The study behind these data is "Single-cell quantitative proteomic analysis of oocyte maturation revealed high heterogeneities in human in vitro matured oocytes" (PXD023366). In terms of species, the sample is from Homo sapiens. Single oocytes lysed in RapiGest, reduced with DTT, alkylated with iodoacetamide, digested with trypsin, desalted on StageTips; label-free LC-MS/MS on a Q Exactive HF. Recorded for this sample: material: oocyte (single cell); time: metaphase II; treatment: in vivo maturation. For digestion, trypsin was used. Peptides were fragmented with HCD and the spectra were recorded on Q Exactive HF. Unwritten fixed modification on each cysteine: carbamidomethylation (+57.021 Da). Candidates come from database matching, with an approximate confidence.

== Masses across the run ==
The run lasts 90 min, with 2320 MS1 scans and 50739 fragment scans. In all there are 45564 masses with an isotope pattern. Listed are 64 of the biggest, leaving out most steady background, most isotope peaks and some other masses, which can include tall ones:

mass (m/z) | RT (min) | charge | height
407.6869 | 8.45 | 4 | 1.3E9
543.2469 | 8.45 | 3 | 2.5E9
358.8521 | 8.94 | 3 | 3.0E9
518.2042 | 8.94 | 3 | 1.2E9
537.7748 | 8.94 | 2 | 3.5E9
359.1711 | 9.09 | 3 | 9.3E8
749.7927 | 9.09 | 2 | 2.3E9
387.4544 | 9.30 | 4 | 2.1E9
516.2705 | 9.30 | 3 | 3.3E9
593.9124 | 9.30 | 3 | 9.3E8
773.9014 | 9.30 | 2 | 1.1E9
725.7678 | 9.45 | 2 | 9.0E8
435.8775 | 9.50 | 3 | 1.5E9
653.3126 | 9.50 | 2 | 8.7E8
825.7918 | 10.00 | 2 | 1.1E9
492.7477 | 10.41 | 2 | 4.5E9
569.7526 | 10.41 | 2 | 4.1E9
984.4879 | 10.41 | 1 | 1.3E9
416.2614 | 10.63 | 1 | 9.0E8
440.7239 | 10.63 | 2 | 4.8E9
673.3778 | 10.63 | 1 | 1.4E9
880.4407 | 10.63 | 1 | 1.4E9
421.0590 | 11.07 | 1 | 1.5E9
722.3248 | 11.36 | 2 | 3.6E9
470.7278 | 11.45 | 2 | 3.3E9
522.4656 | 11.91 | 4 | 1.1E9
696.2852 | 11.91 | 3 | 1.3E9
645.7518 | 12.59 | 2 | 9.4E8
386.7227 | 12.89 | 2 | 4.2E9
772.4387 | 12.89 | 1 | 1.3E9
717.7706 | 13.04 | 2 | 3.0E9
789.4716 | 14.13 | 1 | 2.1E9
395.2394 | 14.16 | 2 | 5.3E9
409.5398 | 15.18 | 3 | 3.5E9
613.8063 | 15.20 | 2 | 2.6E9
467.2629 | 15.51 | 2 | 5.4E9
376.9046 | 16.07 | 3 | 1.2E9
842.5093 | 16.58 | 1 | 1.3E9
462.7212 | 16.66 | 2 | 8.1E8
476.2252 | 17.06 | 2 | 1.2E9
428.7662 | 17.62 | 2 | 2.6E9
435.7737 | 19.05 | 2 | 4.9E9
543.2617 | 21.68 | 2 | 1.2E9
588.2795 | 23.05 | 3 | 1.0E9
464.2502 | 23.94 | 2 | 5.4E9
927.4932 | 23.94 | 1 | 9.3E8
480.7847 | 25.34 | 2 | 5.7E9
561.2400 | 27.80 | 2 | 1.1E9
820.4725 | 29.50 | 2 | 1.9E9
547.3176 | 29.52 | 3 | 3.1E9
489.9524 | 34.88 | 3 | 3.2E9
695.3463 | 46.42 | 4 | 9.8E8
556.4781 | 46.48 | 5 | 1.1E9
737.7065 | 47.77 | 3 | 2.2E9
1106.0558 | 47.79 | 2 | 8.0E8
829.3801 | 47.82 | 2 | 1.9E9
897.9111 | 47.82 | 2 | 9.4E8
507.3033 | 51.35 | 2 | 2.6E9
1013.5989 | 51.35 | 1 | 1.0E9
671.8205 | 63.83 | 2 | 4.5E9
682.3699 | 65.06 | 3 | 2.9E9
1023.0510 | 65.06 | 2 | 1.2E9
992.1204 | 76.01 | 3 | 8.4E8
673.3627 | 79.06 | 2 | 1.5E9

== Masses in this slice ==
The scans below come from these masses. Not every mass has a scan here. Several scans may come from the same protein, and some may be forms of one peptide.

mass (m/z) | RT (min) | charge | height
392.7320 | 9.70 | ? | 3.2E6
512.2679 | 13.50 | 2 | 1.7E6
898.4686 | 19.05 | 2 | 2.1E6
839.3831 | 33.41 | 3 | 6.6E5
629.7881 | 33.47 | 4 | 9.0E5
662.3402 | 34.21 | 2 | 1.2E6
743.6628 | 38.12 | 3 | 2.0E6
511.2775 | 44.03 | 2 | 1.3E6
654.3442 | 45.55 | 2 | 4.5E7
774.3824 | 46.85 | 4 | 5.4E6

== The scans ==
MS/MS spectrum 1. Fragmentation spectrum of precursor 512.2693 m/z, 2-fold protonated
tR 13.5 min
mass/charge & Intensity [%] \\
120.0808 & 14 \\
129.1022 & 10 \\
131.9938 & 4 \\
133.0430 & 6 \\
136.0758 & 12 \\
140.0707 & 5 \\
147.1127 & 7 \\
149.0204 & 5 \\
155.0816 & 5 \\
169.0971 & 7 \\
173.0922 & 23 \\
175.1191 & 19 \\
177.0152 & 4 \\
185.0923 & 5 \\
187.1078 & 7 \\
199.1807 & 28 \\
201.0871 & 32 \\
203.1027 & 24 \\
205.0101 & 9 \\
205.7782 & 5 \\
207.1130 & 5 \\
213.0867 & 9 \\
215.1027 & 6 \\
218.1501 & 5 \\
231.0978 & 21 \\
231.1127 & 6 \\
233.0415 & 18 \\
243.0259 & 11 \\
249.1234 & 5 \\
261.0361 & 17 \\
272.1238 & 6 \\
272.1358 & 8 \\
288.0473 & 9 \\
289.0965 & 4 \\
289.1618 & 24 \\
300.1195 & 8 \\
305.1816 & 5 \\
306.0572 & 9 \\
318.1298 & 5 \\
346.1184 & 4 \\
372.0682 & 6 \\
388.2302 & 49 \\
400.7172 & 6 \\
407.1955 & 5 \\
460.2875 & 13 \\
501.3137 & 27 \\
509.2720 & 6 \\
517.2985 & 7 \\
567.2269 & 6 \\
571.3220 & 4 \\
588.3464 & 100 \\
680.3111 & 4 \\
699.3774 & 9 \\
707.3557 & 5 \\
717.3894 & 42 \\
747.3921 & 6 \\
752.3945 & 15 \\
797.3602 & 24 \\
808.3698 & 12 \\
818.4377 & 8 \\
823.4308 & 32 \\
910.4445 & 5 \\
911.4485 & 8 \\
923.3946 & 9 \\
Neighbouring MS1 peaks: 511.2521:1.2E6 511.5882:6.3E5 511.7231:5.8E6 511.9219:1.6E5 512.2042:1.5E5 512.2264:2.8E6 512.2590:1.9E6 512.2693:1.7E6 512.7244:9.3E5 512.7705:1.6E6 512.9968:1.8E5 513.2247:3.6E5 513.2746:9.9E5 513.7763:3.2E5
Likeliest peptide: IICQGFTGK (probable)
From: Succinate--CoA ligase [ADP/GDP-forming] subunit alpha, mitochondrial (SUCLG1, P53597)
Fragment assignments: 147.1127 [y1] | 305.1816 [y3] | 509.2720 [y5] | 797.3602 [y7] | 910.4445 [y8] | 129.1022 [y1-H2O] | 187.1078 [y2-NH3] | 199.1807 [a2] | 120.0808 [imm F] | 133.0430 [imm C(cam)]
Looks chimeric with: VDGALCMEK, 2+, precursor 511.74. Ions: 215.1027 [b2] | 272.1238 [b3] | 407.1955 [y3] | 567.2269 [y4] | 680.3111 [y5] | 808.3698 [y7] | 923.3946 [y8]

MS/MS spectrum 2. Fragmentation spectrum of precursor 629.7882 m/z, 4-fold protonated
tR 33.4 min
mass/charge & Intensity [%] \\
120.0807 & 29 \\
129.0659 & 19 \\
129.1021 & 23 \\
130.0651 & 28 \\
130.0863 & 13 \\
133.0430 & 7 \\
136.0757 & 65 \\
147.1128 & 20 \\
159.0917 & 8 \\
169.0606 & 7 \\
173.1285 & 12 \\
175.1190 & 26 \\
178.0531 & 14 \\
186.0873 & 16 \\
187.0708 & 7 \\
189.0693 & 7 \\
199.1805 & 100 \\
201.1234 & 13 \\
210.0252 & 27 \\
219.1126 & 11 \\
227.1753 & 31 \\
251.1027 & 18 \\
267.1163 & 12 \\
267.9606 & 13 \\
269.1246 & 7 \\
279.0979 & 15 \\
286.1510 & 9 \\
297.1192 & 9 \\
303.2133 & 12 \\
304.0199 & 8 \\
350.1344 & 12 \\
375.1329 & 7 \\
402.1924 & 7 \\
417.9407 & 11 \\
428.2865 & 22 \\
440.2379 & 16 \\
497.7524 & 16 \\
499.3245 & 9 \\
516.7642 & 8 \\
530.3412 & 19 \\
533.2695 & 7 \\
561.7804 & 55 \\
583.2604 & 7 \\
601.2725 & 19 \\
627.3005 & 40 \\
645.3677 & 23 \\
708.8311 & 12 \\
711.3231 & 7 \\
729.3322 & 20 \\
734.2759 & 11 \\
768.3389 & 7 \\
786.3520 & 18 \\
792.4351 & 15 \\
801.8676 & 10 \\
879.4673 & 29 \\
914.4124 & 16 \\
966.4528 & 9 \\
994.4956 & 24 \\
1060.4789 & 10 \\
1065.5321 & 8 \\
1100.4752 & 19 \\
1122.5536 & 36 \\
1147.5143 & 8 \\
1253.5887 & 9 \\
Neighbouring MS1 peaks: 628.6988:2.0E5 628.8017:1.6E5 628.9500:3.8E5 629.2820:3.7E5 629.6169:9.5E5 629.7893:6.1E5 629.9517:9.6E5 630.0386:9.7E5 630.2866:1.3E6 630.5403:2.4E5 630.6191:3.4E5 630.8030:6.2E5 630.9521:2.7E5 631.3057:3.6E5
Likeliest peptide: ERWEQGQADYMGADSFDNIKR (confident)
From: Glycogenin-1 (GYG1, P46976)
Fragment assignments: 175.1190 [y1] | 303.2133 [y2] | 530.3412 [y4] | 645.3677 [y5] | 792.4351 [y6] | 879.4673 [y7] | 440.2379 [y7^2] | 994.4956 [y8] | 497.7524 [y8^2] | 1065.5321 [y9] | 533.2695 [y9^2] | 1122.5536 [y10] | 561.7804 [y10^2] | 1253.5887 [y11] | 627.3005 [y11^2] | 708.8311 [y12^2] | 801.8676 [y14^2] | 286.1510 [b2] | 601.2725 [b4] | 729.3322 [b5] | 786.3520 [b6] | 914.4124 [b7] | 1100.4752 [b9] | 269.1246 [b2-NH3] | 583.2604 [b4-H2O] | 711.3231 [b5-H2O] | 768.3389 [b6-H2O] | 129.0659 [int GA] | 186.0873 [int QG] | 187.0708 [int AD] | 189.0693 [int MG] | 251.1027 [int DY-CO] | 279.0979 [int DY] | 350.1344 [int ADY] | 375.1329 [int MGAD] | 120.0807 [imm F] | 136.0757 [imm Y] | 159.0917 [imm W]

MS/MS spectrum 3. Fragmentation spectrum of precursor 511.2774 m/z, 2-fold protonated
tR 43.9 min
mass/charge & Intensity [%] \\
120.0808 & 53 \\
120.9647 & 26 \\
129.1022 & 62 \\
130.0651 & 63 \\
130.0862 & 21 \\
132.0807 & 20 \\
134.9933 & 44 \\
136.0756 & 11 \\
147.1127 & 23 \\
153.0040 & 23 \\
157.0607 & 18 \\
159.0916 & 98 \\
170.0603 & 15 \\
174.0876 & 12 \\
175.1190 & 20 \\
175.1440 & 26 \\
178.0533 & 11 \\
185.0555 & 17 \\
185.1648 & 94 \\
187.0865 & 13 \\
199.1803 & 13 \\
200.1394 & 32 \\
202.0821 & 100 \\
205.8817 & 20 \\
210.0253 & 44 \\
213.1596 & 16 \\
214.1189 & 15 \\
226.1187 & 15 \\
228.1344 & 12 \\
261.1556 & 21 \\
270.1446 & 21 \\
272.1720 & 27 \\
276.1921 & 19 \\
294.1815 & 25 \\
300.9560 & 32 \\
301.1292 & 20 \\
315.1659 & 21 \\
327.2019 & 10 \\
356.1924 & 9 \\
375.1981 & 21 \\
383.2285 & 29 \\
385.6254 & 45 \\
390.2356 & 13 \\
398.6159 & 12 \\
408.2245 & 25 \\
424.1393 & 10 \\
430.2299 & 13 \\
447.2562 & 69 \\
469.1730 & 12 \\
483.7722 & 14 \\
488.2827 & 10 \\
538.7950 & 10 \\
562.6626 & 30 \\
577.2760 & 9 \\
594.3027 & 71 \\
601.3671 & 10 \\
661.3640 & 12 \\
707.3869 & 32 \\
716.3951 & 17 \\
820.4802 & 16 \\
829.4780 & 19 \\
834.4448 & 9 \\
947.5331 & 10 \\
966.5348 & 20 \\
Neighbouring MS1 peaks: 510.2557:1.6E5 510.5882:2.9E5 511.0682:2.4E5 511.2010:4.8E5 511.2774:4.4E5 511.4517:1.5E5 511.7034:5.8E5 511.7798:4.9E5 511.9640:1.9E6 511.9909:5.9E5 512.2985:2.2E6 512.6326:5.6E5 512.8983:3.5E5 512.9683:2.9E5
Likeliest peptide: SNLIWNFK (confident)
From: DnaJ homolog subfamily C member 13 (DNAJC13, O75165)
Fragment assignments: 147.1127 [y1] | 294.1815 [y2] | 408.2245 [y3] | 594.3027 [y4] | 707.3869 [y5] | 202.0821 [b2] | 315.1659 [b3] | 129.1022 [y1-H2O] | 130.0862 [y1-NH3] | 577.2760 [y4-NH3] | 185.0555 [b2-NH3] | 174.0876 [a2] | 120.0808 [imm F] | 159.0916 [imm W]
Looks chimeric with: LVNLQHLDLLNNK, 3+, precursor 511.96. Ions: 213.1596 [b2] | 261.1556 [y2] | 327.2019 [b3] | 375.1981 [y3] | 488.2827 [y4] | 601.3671 [y5] | 716.3951 [y6] | 829.4780 [y7] | 966.5348 [y8]

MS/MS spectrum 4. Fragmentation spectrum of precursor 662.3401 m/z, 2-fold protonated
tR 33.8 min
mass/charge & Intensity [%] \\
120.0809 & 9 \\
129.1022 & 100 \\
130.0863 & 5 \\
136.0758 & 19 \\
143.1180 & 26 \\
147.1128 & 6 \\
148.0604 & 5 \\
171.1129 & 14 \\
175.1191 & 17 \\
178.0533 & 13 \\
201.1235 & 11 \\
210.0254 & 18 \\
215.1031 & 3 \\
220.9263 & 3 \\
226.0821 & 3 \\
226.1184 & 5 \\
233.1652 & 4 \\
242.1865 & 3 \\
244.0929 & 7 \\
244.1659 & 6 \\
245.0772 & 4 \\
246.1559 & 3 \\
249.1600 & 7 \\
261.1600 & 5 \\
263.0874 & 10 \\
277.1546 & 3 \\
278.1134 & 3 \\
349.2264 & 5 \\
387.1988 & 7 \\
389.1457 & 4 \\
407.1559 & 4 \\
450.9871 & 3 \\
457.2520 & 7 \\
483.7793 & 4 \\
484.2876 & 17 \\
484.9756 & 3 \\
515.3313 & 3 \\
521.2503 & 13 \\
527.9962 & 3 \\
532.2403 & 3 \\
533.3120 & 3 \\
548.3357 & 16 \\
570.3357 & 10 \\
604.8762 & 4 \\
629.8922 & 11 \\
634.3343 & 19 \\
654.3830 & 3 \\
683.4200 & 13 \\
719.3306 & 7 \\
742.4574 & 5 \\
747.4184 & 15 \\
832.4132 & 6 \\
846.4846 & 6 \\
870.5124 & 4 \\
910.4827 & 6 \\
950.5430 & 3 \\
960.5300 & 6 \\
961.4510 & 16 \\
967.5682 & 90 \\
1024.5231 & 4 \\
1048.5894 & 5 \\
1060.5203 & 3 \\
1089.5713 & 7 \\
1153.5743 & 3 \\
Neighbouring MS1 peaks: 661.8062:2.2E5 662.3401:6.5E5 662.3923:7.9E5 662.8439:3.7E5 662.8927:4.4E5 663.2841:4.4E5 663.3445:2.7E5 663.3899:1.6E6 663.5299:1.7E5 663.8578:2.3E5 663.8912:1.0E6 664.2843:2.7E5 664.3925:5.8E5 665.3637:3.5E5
Likeliest peptide: AVENYLIQM(ox)AR (confident)
From: Programmed cell death protein 5 (PDCD5, O14737)
Fragment assignments: 175.1191 [y1] | 246.1559 [y2] | 521.2503 [y4] | 634.3343 [y5] | 747.4184 [y6] | 910.4827 [y7] | 1024.5231 [y8] | 1153.5743 [y9] | 171.1129 [b2] | 457.2520 [y4-CH4SO] | 570.3357 [y5-CH4SO] | 683.4200 [y6-CH4SO] | 846.4846 [y7-CH4SO] | 960.5300 [y8-CH4SO] | 1089.5713 [y9-CH4SO] | 1060.5203 [b9-H2O] | 143.1180 [a2] | 389.1457 [int ENY-H2O] | 407.1559 [int ENY] | 136.0758 [imm Y]
Looks chimeric with: DLKPQNLLINR, 2+, precursor 662.39. Ions: 515.3313 [y4] | 742.4574 [y6] | 870.5124 [y7] | 967.5682 [y8]

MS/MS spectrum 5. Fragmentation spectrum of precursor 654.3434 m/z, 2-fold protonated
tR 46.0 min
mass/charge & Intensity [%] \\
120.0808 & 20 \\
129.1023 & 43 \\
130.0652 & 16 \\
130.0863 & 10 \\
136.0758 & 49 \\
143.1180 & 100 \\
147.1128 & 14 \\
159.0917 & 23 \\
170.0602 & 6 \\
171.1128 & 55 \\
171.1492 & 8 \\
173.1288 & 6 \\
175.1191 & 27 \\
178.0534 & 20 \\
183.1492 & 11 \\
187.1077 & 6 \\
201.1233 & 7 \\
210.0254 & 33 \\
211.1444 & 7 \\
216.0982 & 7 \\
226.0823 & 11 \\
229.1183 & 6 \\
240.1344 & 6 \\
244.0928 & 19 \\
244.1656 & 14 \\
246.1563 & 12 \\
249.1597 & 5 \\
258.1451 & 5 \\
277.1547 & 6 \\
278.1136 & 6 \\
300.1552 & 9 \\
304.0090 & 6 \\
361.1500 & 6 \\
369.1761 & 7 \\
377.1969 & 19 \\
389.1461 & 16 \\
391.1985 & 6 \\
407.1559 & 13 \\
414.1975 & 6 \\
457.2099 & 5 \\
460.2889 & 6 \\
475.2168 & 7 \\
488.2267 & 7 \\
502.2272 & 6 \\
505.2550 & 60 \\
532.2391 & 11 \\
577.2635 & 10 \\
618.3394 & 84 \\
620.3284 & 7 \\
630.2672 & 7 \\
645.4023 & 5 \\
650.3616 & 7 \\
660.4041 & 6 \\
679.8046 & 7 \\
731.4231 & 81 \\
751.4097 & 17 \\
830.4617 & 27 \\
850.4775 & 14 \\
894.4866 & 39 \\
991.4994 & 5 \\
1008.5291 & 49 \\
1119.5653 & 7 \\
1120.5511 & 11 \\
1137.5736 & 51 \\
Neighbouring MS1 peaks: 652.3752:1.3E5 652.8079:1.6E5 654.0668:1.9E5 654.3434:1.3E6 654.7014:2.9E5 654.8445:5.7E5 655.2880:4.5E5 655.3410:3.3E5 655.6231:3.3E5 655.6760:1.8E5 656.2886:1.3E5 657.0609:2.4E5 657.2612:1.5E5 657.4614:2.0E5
Relative to scan 4, this peptide measures about 15.99 Da lighter. Shared peaks include that scan's b2, y1 and y2. Shifted by that mass: that scan's y4 to 505.2550, y5 to 618.3394, y6 to 731.4231, y7 to 894.4866, y8 to 1008.5291.
Likeliest peptide: AVENYLIQMAR (confident)
From: Programmed cell death protein 5 (PDCD5, O14737)
Fragment assignments: 175.1191 [y1] | 246.1563 [y2] | 377.1969 [y3] | 505.2550 [y4] | 618.3394 [y5] | 731.4231 [y6] | 894.4866 [y7] | 1008.5291 [y8] | 1137.5736 [y9] | 171.1128 [b2] | 300.1552 [b3] | 414.1975 [b4] | 577.2635 [b5] | 488.2267 [y4-NH3] | 991.4994 [y8-NH3] | 1119.5653 [y9-H2O] | 1120.5511 [y9-NH3] | 143.1180 [a2] | 201.1233 [int VE-CO] | 216.0982 [int EN-CO] | 226.0823 [int EN-H2O] | 229.1183 [int VE] | 244.0928 [int EN] | 249.1597 [int YL-CO] | 277.1547 [int YL] | 278.1136 [int NY] | 389.1461 [int ENY-H2O] | 391.1985 [int NYL] | 407.1559 [int ENY] | 136.0758 [imm Y]

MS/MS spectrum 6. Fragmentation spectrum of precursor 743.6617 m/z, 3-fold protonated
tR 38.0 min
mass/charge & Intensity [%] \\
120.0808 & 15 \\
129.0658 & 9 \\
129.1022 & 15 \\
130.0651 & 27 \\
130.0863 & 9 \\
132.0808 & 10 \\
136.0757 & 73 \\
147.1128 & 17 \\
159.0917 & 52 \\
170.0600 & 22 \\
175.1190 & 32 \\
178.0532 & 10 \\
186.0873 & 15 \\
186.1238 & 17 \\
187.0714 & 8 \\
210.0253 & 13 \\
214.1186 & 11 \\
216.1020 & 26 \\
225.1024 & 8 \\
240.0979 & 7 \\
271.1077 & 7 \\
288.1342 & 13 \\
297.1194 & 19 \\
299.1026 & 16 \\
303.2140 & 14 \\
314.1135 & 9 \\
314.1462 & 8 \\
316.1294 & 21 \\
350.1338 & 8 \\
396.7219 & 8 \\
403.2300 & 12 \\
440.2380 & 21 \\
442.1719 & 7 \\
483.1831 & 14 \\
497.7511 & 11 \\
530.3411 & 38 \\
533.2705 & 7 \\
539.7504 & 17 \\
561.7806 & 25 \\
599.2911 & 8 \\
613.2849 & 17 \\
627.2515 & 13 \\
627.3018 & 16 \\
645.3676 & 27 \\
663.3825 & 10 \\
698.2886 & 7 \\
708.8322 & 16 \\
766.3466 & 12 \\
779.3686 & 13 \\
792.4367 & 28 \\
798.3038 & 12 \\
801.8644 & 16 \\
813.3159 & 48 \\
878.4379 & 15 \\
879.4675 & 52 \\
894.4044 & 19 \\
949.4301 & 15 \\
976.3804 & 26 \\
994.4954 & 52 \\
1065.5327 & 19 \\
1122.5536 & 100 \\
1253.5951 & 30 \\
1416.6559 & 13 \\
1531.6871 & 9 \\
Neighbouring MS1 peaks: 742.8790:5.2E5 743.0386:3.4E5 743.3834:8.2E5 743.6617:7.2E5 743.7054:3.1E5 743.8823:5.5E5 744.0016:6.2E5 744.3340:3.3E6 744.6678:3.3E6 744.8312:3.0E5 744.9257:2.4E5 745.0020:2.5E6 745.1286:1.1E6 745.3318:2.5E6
Compared with scan 2, the neutral mass is about 287.16 Da lighter. The peaks in common include scan 2's y8^2, y9, y9^2, y10, y10^2, y11, y11^2 and y12^2. Moved by the same mass: scan 2's b9 to 813.3159 (b7 here).
Likeliest peptide: W(ox)EQGQAD(-h2o)YMGADSFDNIKR (probable)
From: Glycogenin-1 (GYG1, P46976)
Fragment assignments: 175.1190 [y1] | 303.2140 [y2] | 530.3411 [y4] | 645.3676 [y5] | 792.4367 [y6] | 396.7219 [y6^2] | 879.4675 [y7] | 440.2380 [y7^2] | 994.4954 [y8] | 497.7511 [y8^2] | 1065.5327 [y9] | 533.2705 [y9^2] | 1122.5536 [y10] | 561.7806 [y10^2] | 1253.5951 [y11] | 627.3018 [y11^2] | 1416.6559 [y12] | 708.8322 [y12^2] | 949.4301 [y17^2] | 813.3159 [b7] | 976.3804 [b8] | 314.1135 [b2-H2O] | 442.1719 [b3-H2O] | 627.2515 [b5-H2O] | 698.2886 [b6-H2O] | 129.0658 [int GA] | 186.0873 [int QG] | 187.0714 [int AD] | 297.1194 [int QAD(-h2o)] | 314.1462 [int QGQ] | 350.1338 [int DSF] | 120.0808 [imm F] | 136.0757 [imm Y] | 159.0917 [imm W]

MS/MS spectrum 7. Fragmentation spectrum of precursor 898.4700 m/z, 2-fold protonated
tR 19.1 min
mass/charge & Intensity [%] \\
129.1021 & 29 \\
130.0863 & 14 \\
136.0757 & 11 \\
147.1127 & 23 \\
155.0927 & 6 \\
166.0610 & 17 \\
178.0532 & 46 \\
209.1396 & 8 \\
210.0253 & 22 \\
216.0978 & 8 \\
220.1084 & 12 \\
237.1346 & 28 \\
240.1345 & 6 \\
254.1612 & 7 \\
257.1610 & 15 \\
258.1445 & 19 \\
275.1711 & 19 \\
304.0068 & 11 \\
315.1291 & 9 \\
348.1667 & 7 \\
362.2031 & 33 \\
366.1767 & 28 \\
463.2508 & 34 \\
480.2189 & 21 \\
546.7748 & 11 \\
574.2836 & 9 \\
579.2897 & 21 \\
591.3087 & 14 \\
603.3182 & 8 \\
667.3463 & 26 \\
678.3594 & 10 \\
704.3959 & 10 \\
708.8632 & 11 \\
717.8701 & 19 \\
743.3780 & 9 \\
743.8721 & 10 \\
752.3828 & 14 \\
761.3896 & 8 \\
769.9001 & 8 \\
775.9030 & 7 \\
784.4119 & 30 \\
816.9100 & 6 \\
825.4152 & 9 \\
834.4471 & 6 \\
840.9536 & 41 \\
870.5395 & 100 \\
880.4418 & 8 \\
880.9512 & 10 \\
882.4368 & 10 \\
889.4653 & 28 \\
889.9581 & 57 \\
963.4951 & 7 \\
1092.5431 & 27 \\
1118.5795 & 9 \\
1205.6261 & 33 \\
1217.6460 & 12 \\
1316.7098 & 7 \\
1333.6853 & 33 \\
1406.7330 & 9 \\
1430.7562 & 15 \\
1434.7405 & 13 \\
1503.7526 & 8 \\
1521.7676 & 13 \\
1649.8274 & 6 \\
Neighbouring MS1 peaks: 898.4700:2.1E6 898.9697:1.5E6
Likeliest peptide: QLTRM(ox)LADFLRCQK (probable)
From: Regulation of nuclear pre-mRNA domain-containing protein 1A (RPRD1A, Q96P16)
Fragment assignments: 147.1127 [y1] | 275.1711 [y2] | 591.3087 [y4] | 704.3959 [y5] | 834.4471 [y13^2] | 1092.5431 [b9] | 546.7748 [b9^2] | 1205.6261 [b10] | 603.3182 [b10^2] | 1521.7676 [b12] | 761.3896 [b12^2] | 1649.8274 [b13] | 825.4152 [b13^2] | 129.1021 [y1-H2O] | 130.0863 [y1-NH3] | 257.1610 [y2-H2O] | 258.1445 [y2-NH3] | 574.2836 [y4-NH3] | 1503.7526 [b12-H2O] | 752.3828 [b12-H2O^2] | 816.9100 [b13-NH3^2] | 889.4653 [precursor-H2O^2] | 889.9581 [precursor-NH3^2]

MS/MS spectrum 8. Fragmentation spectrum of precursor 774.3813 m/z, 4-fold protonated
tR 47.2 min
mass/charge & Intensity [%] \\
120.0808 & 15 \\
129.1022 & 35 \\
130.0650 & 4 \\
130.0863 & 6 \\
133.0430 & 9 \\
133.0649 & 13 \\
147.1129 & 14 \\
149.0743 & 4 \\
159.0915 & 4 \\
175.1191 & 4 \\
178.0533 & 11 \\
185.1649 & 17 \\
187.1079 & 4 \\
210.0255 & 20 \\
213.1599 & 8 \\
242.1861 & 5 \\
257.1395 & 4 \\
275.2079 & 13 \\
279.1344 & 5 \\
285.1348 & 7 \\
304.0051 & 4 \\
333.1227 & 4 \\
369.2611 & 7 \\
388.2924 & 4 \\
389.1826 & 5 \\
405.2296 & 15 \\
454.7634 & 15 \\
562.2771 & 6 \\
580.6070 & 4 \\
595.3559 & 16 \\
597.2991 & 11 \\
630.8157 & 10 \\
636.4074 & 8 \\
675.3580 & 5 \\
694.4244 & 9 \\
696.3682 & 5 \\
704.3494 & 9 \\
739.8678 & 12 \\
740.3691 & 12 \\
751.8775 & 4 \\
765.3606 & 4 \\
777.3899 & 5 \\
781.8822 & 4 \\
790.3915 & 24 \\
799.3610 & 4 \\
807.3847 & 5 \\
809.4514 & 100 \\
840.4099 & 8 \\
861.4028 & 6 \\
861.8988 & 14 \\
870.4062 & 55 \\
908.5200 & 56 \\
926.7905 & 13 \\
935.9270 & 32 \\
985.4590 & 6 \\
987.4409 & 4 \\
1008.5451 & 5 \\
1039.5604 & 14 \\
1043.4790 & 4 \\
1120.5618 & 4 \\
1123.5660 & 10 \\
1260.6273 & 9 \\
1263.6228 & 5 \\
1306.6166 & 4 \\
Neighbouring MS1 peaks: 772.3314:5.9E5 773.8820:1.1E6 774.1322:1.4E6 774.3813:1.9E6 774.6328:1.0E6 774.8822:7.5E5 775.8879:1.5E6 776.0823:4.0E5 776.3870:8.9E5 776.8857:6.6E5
Likeliest peptide: LGLAVIHGEAQCTELDM(ox)DDGRHSPPMVK selected as M+2 (possible)
From: Phosphoribosyl pyrophosphate synthase-associated protein 1 (PRPSAP1, Q14558), if the peptide is right
Fragment assignments: 147.1129 [y1] | 1008.5451 [y9] | 1123.5660 [y10] | 807.3847 [y14^2] | 740.3691 [b14^2] | 985.4590 [b18^2] | 129.1022 [y1-H2O] | 130.0863 [y1-NH3] | 133.0430 [imm C(cam)]

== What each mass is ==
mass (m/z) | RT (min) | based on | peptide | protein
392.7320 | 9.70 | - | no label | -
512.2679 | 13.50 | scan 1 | IICQGFTGK | SUCLG1
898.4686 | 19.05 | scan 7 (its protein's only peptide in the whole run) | QLTRM(ox)LADFLRCQK | RPRD1A (rests on one peptide)
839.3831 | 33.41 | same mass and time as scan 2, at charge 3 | ERWEQGQADYMGADSFDNIKR | GYG1
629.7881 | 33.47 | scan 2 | ERWEQGQADYMGADSFDNIKR | GYG1
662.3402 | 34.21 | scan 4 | AVENYLIQM(ox)AR | PDCD5
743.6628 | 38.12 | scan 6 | W(ox)EQGQAD(-h2o)YMGADSFDNIKR | GYG1
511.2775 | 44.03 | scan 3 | SNLIWNFK | DNAJC13
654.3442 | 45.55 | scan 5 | AVENYLIQMAR | PDCD5
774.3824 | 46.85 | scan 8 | LGLAVIHGEAQCTELDM(ox)DDGRHSPPMVK selected as M+2 (uncertain) | PRPSAP1, if the peptide is right

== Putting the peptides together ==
- Scans 2 and 6: 2 peptides of Glycogenin-1 (GYG1, P46976). These scans cover residues 323-343 of its 350 residues.